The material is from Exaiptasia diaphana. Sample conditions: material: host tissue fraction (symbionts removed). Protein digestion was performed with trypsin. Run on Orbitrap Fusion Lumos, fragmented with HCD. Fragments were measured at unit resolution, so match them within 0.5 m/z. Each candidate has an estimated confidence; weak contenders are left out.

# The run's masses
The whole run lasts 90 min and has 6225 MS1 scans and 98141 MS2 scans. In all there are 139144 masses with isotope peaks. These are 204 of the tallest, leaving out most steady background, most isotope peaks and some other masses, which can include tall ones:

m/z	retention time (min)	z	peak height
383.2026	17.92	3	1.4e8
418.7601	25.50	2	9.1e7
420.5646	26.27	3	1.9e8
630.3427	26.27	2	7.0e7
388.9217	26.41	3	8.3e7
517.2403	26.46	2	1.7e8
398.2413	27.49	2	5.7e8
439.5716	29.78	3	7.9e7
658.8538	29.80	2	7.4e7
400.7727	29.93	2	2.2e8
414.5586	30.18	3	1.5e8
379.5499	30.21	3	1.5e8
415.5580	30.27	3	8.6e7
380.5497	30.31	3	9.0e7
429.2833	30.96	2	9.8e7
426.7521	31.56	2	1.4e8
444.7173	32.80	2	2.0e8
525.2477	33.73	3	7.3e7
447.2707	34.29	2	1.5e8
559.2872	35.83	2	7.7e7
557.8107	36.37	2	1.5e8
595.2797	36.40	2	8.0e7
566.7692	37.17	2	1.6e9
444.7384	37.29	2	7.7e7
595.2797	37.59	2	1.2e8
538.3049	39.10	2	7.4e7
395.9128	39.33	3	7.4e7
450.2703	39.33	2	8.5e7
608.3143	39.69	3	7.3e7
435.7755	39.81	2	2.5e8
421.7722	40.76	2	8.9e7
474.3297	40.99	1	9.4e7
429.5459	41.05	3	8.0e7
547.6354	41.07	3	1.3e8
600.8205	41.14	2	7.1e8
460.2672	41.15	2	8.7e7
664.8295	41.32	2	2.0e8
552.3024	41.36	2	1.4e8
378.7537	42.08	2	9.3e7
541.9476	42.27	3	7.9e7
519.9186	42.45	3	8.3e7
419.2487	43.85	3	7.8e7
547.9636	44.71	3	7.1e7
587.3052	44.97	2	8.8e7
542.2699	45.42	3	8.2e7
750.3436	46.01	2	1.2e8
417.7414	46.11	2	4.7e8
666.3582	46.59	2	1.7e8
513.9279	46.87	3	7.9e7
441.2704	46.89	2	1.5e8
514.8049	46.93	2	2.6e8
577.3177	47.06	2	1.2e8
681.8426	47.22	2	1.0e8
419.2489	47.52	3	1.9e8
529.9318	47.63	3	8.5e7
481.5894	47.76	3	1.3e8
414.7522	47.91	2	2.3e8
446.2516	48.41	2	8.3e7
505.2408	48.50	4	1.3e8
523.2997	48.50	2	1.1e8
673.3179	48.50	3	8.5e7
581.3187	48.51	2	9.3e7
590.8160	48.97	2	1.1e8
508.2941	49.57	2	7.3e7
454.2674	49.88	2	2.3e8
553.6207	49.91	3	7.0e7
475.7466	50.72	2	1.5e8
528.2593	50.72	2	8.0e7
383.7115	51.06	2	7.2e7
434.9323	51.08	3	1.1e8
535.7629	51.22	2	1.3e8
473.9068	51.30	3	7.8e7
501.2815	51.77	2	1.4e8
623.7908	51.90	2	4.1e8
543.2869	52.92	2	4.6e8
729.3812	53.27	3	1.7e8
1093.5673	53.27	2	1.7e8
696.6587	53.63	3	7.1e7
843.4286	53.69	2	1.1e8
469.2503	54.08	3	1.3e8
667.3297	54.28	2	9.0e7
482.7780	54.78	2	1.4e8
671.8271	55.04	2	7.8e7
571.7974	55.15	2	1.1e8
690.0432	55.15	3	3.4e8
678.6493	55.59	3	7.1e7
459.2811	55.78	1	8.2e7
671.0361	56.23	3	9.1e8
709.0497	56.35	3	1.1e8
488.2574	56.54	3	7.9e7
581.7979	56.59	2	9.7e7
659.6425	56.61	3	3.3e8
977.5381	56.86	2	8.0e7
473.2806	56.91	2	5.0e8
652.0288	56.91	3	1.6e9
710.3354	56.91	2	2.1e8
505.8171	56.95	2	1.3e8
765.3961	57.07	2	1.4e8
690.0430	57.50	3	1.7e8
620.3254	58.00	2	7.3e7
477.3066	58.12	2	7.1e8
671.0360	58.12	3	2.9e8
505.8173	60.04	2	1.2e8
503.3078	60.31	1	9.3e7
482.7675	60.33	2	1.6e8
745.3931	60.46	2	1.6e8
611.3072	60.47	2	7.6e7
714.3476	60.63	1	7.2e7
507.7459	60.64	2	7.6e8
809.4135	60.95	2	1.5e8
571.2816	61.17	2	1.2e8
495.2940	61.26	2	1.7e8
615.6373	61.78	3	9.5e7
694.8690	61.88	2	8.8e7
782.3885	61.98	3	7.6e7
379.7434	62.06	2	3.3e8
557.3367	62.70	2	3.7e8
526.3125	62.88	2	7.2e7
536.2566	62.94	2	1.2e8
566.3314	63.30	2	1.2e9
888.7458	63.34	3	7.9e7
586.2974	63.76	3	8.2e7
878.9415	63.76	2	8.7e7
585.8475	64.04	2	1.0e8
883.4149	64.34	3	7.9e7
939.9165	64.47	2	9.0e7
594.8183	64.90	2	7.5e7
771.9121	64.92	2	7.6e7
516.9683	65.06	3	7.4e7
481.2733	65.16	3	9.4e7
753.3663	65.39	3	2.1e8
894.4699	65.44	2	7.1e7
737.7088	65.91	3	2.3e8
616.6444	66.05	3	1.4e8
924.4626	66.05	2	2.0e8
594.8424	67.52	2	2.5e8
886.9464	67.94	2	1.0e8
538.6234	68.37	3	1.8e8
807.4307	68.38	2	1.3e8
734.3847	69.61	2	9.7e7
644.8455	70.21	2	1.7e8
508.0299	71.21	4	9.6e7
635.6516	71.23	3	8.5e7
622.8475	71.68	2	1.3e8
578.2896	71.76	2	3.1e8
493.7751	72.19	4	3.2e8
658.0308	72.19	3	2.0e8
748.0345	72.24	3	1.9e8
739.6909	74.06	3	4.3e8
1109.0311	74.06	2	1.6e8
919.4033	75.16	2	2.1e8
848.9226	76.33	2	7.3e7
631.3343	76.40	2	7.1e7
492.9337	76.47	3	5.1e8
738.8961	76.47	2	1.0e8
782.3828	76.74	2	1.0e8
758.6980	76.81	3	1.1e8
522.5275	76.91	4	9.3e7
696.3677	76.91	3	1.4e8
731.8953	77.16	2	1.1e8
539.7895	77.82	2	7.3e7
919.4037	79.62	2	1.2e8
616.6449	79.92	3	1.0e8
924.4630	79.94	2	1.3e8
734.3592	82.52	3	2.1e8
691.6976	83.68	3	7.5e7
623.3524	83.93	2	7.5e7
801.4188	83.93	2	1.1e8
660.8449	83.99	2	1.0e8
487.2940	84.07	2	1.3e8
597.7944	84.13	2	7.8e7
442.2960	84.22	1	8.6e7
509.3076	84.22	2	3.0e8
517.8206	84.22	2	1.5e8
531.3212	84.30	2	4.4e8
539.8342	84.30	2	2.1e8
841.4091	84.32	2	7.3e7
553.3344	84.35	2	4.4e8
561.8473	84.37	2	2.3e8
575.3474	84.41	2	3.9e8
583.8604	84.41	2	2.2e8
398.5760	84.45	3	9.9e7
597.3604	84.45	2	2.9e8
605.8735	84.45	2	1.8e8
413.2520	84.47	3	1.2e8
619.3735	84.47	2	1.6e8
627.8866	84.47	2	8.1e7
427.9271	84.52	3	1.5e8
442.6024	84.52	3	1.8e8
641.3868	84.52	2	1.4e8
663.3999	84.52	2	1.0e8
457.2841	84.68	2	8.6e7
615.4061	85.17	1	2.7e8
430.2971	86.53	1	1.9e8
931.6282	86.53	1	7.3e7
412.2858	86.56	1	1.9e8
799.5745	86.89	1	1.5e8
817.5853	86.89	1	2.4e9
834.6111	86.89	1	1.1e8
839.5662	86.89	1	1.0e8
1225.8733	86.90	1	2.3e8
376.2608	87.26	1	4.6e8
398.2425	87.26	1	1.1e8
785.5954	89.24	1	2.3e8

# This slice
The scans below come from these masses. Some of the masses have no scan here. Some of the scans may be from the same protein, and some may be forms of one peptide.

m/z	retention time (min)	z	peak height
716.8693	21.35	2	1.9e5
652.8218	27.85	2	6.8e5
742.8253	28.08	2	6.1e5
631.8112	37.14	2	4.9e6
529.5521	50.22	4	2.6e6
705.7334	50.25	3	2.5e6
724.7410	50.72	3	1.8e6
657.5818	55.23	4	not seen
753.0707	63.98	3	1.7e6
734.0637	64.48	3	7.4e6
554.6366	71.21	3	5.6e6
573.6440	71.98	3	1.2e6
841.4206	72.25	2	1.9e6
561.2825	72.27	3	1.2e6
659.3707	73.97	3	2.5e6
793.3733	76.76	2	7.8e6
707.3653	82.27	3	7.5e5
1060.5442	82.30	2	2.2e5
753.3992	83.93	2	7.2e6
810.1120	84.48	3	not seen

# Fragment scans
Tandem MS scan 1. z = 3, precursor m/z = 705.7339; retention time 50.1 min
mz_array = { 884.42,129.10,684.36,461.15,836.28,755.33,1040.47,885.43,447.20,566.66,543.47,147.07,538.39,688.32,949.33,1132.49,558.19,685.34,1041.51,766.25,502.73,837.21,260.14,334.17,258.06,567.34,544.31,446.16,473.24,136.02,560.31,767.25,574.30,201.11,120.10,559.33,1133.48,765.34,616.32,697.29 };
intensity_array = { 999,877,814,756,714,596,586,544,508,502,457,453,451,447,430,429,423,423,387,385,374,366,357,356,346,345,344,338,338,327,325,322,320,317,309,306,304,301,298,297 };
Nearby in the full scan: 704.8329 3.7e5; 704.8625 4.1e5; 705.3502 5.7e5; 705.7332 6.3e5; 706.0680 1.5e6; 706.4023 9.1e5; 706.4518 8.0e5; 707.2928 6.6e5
Sequences that fit: {"KPLHTIAENAGVEAPLVVEK": "strong, 90%"}
Interpreted peaks: y1 147.07, b9^2 502.73, b10^2 538.39, b11^2 566.66, b12^2 616.32, y6 684.36, y6+i 685.34, y7 755.33, b15^2 765.34, y8 884.42, y8+i 885.43, y10 1040.47, y10+i 1041.51, b11 1132.49, b11+i 1133.48

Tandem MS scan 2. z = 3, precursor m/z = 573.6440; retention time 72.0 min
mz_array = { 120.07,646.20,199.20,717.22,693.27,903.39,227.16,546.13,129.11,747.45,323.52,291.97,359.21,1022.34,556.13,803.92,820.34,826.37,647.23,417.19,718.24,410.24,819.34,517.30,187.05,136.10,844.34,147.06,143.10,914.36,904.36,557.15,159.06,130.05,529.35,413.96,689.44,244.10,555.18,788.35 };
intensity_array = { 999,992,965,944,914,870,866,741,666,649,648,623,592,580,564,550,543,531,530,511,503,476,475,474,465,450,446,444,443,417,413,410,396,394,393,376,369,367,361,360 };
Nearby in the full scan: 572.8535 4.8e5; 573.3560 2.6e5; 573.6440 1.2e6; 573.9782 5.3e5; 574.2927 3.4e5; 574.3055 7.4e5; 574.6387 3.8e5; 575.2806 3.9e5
Sequences that fit: {"[Carbamidomethyl]-RGVM[Oxidation]EAVDTIVQSLK": "moderate, 75%"}
Interpreted peaks: y1-H2O 129.11, b2^2 136.10, y1 147.06, b5^2 323.52, b6^2 359.21, b5 646.20, b5+i 647.23, b6 717.22, b6+i 718.24, y7 788.35, y8 903.39, y8+i 904.36

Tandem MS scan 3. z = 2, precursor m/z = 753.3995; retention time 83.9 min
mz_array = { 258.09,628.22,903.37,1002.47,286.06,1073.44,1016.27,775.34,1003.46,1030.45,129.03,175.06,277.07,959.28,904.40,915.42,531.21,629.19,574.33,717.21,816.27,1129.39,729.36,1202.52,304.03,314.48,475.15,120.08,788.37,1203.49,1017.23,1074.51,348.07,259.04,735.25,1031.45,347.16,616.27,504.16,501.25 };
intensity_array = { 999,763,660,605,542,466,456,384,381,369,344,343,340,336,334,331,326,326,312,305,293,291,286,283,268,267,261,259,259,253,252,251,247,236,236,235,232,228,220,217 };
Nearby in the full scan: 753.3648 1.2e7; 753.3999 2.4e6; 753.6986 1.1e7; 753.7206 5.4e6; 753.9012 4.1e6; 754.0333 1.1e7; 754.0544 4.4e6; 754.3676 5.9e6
Sequences that fit: {"GVM[Oxidation]EAVDTIVQSLK": "very strong, 99%"}
Interpreted peaks: a2 129.03, b3-H2O 286.06, b3 304.03, y3 347.16, y4 475.15, b5 504.16, y5 574.33, y7 788.37, y8 903.37, y8+i 904.40, y9 1002.47, y9+i 1003.46, y10 1073.44, y10+i 1074.51, y11 1202.52, y11+i 1203.49

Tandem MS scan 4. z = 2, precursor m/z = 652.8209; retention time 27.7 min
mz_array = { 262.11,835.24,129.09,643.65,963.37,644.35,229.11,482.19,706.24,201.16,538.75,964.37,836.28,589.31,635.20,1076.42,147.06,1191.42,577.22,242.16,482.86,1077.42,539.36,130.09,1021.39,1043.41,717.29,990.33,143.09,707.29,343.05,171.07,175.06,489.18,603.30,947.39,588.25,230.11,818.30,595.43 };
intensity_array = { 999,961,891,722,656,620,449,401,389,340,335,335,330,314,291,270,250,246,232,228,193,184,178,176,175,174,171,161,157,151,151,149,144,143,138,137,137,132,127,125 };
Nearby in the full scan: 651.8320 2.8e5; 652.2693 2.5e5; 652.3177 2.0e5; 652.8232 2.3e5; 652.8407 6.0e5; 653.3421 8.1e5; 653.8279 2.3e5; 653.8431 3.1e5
Sequences that fit: {"IGGSSE[Carbamidomethyl]VEVNEK": "moderate, 70%"}
Interpreted peaks: y1-H2O 129.09, a2 143.09, y1 147.06, b2 171.07, y4 489.18, y9^2 539.36, b6 588.25, precursor-H2O^2 643.65, y6 717.29, y8 990.33, y11 1191.42

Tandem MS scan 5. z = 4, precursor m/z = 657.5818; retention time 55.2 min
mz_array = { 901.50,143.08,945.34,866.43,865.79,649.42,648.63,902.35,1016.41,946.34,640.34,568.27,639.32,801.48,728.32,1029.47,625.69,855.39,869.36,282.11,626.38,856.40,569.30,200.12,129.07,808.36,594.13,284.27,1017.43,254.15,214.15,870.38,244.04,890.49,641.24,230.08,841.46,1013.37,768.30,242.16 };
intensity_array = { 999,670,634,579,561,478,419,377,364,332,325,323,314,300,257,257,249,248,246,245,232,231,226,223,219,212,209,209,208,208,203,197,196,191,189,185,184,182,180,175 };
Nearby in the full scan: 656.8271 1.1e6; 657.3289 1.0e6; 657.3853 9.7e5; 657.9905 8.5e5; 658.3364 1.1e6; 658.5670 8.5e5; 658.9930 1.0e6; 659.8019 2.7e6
Sequences that fit: {"SM[Oxidation]SKPVTTPEEIAQVATISANGDHK": "strong, 90%"}
Interpreted peaks: y1-H2O 129.07, y3^2 200.12, y2 284.27, y17^3 594.13, y7 728.32, b15^2 808.36, y8 841.46, y17^2 890.49, b9 945.34, b9+i 946.34, y10 1013.37, b20^2 1029.47

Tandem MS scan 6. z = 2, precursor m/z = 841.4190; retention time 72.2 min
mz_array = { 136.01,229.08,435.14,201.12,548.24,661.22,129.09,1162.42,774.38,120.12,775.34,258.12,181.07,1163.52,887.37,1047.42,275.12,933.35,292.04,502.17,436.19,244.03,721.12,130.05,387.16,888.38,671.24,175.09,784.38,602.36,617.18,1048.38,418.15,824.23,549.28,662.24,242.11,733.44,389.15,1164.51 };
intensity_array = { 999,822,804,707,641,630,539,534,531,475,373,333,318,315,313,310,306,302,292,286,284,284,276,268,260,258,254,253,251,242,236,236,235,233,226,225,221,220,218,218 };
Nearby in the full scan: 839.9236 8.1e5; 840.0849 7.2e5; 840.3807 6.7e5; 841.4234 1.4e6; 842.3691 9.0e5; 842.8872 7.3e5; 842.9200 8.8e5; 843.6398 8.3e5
Sequences that fit: {"VEYQDC[Carbamidomethyl]LLLLC[Carbamidomethyl]QK": "very strong, 99%"}
Interpreted peaks: y1-H2O 129.09, immonium Y 136.01, a2 201.12, b2 229.08, y2-NH3 258.12, y2 275.12, y3-NH3 418.15, y3 435.14, y3+i 436.19, b4-H2O 502.17, y4 548.24, y4+i 549.28, b5-H2O 617.18, y5 661.22, y5+i 662.24, y6 774.38, y7 887.37, y8 1047.42, y8+i 1048.38, y9 1162.42, y9+i 1163.52

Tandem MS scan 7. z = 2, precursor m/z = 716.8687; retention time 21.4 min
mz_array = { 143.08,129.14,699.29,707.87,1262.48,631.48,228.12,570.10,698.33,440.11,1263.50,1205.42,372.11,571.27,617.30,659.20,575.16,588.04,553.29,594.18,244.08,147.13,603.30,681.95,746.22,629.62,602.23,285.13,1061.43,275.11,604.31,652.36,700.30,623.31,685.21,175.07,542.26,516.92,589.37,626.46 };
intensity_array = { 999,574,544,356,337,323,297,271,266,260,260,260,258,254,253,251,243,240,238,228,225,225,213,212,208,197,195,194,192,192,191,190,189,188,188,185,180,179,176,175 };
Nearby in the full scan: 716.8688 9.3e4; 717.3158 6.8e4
Sequences that fit: {"[Carbamidomethyl]-IGGSSEVEVNEKK": "strong, 90%"}
Interpreted peaks: y1-H2O 129.14, a1 143.08, y1 147.13, b2 228.12, y2 275.11, b3 285.13, b4 372.11, b6-H2O 570.10, b6 588.04, y11^2 603.30, y5 617.30, y12^2 631.48, a7 659.20, precursor-H2O^2 707.87, y6 746.22, y9 1061.43, y11 1205.42, y12 1262.48, y12+i 1263.50

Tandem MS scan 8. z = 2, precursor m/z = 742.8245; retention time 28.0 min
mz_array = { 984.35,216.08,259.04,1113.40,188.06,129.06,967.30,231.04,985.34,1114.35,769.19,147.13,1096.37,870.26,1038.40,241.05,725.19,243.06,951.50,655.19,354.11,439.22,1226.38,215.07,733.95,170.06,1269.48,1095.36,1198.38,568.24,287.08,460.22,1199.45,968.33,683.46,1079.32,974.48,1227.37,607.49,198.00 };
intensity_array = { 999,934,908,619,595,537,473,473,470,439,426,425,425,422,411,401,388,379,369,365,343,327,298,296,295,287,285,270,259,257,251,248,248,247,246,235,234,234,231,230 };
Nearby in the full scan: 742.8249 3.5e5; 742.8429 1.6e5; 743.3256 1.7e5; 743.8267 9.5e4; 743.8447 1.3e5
Sequences that fit: {"EELENTNSEYEK": "very strong, 99%"}
Interpreted peaks: y1-H2O 129.06, y1 147.13, a2 231.04, b2-H2O 241.05, b2 259.04, b3-H2O 354.11, y3 439.22, y4 568.24, y5 655.19, precursor-H2O^2 733.95, y6 769.19, y7 870.26, y8 984.35, y8+i 985.34, y9-H2O 1095.36, y9 1113.40, y9+i 1114.35, y10 1226.38, y10+i 1227.37

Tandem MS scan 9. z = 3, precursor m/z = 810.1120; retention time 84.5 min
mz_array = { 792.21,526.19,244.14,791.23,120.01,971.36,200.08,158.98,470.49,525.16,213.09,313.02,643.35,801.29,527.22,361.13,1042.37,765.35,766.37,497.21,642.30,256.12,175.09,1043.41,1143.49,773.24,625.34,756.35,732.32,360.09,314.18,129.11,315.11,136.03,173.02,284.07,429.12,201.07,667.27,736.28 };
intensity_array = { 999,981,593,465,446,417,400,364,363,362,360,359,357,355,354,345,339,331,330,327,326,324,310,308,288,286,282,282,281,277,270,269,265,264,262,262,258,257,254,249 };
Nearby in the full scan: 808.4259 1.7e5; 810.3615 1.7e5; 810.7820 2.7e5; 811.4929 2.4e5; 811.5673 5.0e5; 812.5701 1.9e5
Sequences that fit: {"TAITDAAGVASLLTTAETVIVDAPK": "strong, 90%"}
Interpreted peaks: y1-H2O 129.11, b2 173.02, y2 244.14, y6-NH3 625.34, y6 642.30, b14^2 643.35, y14^2 736.28, y9 971.36, y10 1042.37, y11 1143.49

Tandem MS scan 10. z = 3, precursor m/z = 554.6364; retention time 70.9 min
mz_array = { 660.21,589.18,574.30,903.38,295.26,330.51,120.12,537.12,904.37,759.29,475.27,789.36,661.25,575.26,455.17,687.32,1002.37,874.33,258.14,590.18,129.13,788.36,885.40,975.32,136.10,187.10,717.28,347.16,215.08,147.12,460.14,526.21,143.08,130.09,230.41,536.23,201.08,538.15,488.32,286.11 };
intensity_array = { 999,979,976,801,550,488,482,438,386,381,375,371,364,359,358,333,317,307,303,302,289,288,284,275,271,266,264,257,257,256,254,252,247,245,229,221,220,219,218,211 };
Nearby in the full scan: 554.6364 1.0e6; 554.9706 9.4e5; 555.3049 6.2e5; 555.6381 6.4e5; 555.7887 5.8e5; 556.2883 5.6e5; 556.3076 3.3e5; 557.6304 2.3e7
Compared with scan 3, the neutral mass is about 156.10 Da heavier. The peaks in common include that scan's y3, y4, y5, y7, y8 and y9. Moved by the same mass: that scan's b3 to 460.14 (b4 here), b5 to 660.21 (b6 here).
Sequences that fit: {"RGVM[Oxidation]EAVDTIVQSLK": "very strong, 99%"}
Interpreted peaks: a1 or y1-H2O 129.13, y1 147.12, b4^2 230.41, b5^2 295.26, b6^2 330.51, y3 347.16, b4 460.14, y4 475.27, b9^2 488.32, b10-NH3^2 or b10-H2O^2 536.23, y10^2 537.12, y5 574.30, y5+i 575.26, b5 589.18, b5+i 590.18, b6 660.21, b6+i 661.25, y6 687.32, b7 759.29, y7 788.36, b8 874.33, y8-H2O 885.40, y8 903.38, y8+i 904.37, b9 975.32, y9 1002.37

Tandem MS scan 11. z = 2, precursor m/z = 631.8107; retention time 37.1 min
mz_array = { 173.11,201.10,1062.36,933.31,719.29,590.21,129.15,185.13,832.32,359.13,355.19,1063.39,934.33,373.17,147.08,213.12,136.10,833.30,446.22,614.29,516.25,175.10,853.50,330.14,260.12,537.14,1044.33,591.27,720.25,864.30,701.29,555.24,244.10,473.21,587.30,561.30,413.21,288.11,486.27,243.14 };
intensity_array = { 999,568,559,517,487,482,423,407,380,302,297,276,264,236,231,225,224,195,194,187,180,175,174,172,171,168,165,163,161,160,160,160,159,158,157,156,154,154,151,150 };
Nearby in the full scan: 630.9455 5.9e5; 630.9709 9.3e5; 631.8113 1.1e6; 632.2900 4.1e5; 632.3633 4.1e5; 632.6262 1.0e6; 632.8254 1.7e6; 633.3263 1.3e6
Sequences that fit: {"SLETLEGSSPDK": "very strong, 99%"}
Interpreted peaks: y1-H2O 129.15, y1 147.08, a2 173.11, b2 201.10, y2-H2O 244.10, b3 330.14, y3 359.13, b4-H2O 413.21, y4 446.22, a5 516.25, y6 590.21, y6+i 591.27, y7-H2O 701.29, y7 719.29, y7+i 720.25, y8 832.32, y8+i 833.30, y9 933.31, y9+i 934.33, y10 1062.36, y10+i 1063.39

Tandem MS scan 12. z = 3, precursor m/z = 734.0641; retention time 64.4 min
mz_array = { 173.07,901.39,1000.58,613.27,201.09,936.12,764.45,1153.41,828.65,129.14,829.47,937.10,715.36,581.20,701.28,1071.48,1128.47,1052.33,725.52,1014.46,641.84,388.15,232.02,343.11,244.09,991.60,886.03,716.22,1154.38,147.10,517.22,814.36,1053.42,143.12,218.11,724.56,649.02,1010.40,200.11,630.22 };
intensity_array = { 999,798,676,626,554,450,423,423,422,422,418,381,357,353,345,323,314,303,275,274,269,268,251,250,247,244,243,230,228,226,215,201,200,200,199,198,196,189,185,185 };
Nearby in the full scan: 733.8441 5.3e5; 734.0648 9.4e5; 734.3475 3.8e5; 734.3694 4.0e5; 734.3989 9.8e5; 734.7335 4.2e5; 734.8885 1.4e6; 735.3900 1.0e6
Sequences that fit: {"SLETLEGSSPDKQIGVELVAK": "strong, 90%"}
Interpreted peaks: y1-H2O 129.14, y1 147.10, a2 173.07, y2-H2O 200.11, b2 201.09, y2 218.11, y12^2 649.02, y7 715.36, y15^2 764.45, y8 828.65, y18^2 936.12, y19^2 1000.58

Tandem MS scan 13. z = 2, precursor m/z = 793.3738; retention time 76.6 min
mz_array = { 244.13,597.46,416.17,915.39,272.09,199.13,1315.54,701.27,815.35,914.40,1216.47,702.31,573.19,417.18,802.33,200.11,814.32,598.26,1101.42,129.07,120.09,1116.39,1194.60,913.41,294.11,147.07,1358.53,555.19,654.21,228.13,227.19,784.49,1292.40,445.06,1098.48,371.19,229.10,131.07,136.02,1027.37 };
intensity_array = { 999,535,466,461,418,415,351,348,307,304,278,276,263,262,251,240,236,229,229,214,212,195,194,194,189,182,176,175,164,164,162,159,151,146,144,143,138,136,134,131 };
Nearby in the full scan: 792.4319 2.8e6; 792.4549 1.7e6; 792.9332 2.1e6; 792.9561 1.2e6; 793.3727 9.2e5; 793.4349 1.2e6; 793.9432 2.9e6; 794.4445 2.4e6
Sequences that fit: {"GKNC[Carbamidomethyl]GRMQNVFM[Oxidation]K": "very weak, 25%", "[Carbamidomethyl]-NAIC[Carbamidomethyl]GKNTPADDPR": "very weak, 5%"}
Interpreted peaks under the best match: immonium F 120.09, y1-H2O 129.07, y1 147.07, a3 272.09, y2 294.11, y5 654.21, y11^2 701.27, precursor-H2O^2 784.49, y7 913.41, b8-H2O 914.40, b8-NH3 915.39, b11 1292.40

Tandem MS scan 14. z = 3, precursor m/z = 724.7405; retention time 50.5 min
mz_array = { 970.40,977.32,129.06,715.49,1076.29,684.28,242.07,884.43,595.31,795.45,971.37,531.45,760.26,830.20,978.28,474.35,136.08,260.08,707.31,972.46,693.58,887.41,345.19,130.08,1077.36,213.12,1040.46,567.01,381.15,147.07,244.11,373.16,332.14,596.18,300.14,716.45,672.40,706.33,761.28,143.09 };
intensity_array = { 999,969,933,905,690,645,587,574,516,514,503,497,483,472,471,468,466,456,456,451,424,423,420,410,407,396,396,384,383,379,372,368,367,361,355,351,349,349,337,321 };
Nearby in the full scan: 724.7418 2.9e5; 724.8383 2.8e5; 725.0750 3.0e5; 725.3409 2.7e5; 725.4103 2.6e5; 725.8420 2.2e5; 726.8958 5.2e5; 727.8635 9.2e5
Sequences that fit: {"KPLHTIAE[Carbamidomethyl]NAGVEAPLVVEK": "weak, 40%"}
Interpreted peaks: y1-H2O 129.06, y1 147.07, b7^2 381.15, y4 474.35, b9^2 531.45, b10^2 or b16^3 567.01, b11^2 595.31, y6 684.28, y13^2 706.33, y8 884.43, y10 1040.46

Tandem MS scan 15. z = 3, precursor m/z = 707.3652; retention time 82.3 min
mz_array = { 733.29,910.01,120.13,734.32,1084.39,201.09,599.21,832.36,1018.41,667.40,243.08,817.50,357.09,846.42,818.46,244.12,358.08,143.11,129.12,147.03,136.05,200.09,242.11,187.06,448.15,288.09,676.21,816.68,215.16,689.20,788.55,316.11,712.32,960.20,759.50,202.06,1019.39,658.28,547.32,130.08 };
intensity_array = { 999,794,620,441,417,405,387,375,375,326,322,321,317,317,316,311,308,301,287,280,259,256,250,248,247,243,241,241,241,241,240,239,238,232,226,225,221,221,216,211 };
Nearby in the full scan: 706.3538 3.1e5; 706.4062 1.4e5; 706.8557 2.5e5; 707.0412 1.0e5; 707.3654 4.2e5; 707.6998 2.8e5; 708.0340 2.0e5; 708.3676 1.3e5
Sequences that fit: {"LEDIQIQDFGEVGEVSITK": "very strong, 99%"}
Interpreted peaks: immonium F 120.13, y1 147.03, b2 243.08, y4 448.15, y5 547.32, b5 599.21, y6-H2O 658.28, y6 676.21, b6 712.32, y7 733.29, y7+i 734.32, y8 832.36, y10 1018.41, y10+i 1019.39, b9-H2O 1084.39

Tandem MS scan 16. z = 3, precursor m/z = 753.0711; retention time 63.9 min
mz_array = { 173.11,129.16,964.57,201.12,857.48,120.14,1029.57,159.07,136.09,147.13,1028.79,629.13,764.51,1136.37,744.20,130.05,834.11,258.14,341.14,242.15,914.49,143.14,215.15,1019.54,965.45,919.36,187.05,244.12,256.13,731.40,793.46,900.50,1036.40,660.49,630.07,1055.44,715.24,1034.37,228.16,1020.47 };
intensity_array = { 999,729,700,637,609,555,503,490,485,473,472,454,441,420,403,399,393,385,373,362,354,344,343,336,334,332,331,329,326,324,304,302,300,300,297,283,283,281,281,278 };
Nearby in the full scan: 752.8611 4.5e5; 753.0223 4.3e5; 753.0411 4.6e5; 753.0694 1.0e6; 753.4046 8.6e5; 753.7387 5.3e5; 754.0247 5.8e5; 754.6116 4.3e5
Sequences that fit: {"SLETLE[Carbamidomethyl]GSSPDKQIGVELVAK": "weak, 40%", "SLETLEGSSPD[Carbamidomethyl]KQIGVELVAK": "very weak, 15%", "SLETLEGSSPDKQIGVE[Carbamidomethyl]LVAK": "very weak, 10%"}
Interpreted peaks under the best match: y1-H2O 129.16, y1 147.13, a2 173.11, b2 201.12, y7 or b13^2 715.24, y15^2 764.51, y16^2 857.48, b17^2 or y17^2 914.49, y18^2 964.57

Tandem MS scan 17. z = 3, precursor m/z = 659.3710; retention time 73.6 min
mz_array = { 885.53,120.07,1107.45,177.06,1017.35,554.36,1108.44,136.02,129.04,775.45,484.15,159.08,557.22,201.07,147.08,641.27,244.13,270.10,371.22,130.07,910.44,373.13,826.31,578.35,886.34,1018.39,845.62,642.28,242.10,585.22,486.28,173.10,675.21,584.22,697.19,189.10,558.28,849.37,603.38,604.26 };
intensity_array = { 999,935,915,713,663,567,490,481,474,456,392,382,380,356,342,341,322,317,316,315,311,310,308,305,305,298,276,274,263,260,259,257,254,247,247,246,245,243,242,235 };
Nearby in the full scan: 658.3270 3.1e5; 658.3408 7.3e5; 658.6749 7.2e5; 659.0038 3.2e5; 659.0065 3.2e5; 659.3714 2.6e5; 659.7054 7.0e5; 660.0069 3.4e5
Sequences that fit: {"ISSIQQIVPALELANSHR": "strong, 90%"}
Interpreted peaks: a2 173.10, b2 201.07, b3-H2O 270.10, b9^2 484.15, y10^2 554.36, y5 584.22, y6 or b13^2 697.19, y7 826.31, y10 1107.45, y10+i 1108.44

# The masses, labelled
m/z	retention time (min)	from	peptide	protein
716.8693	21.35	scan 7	[Carbamidomethyl]-IGGSSEVEVNEKK	Heat shock protein 60 (A0A913XXE1)
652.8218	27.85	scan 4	IGGSSE[Carbamidomethyl]VEVNEK (uncertain)	Heat shock protein 60 (A0A913XXE1), if the peptide is right
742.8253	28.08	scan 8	EELENTNSEYEK	Heat shock protein 60 (A0A913XXE1)
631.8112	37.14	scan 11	SLETLEGSSPDK	Heat shock protein 60 (A0A913XXE1)
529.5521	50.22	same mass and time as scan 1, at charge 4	KPLHTIAENAGVEAPLVVEK	Heat shock protein 60 (A0A913XXE1)
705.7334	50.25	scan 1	KPLHTIAENAGVEAPLVVEK	Heat shock protein 60 (A0A913XXE1)
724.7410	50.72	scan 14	KPLHTIAE[Carbamidomethyl]NAGVEAPLVVEK (only a guess)	Heat shock protein 60 (A0A913XXE1), if the peptide is right
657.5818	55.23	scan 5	SM[Oxidation]SKPVTTPEEIAQVATISANGDHK	Heat shock protein 60 (A0A913XXE1)
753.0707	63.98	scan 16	SLETLE[Carbamidomethyl]GSSPDKQIGVELVAK (only a guess)	Heat shock protein 60 (A0A913XXE1), if the peptide is right
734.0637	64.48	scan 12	SLETLEGSSPDKQIGVELVAK	Heat shock protein 60 (A0A913XXE1)
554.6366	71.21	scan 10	RGVM[Oxidation]EAVDTIVQSLK	Heat shock protein 60 (A0A913XXE1)
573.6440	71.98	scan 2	[Carbamidomethyl]-RGVM[Oxidation]EAVDTIVQSLK (uncertain)	Heat shock protein 60 (A0A913XXE1), if the peptide is right
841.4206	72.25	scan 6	VEYQDC[Carbamidomethyl]LLLLC[Carbamidomethyl]QK	Heat shock protein 60 (A0A913XXE1)
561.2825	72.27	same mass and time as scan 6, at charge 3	VEYQDC[Carbamidomethyl]LLLLC[Carbamidomethyl]QK	Heat shock protein 60 (A0A913XXE1)
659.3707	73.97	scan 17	ISSIQQIVPALELANSHR	Heat shock protein 60 (A0A913XXE1)
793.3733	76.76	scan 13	GKNC[Carbamidomethyl]GRMQNVFM[Oxidation]K (only a guess)	-
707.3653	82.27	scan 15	LEDIQIQDFGEVGEVSITK	Heat shock protein 60 (A0A913XXE1)
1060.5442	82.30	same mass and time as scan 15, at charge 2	LEDIQIQDFGEVGEVSITK	Heat shock protein 60 (A0A913XXE1)
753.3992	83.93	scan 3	GVM[Oxidation]EAVDTIVQSLK	Heat shock protein 60 (A0A913XXE1)
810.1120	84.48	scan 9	TAITDAAGVASLLTTAETVIVDAPK	Heat shock protein 60 (A0A913XXE1)

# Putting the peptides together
- Scans 1, 3, 5, 6, 7, 8, 9, 10, 11, 12, 15 and 17: 12 peptides of Heat shock protein 60 (A0A913XXE1). These scans cover residues 152-191, 247-259, 261-278, 344-362, 386-397, 416-428, 460-480, 484-503 and 537-561 of its 586 residues. Scans 2, 4, 14 and 16 may belong here too.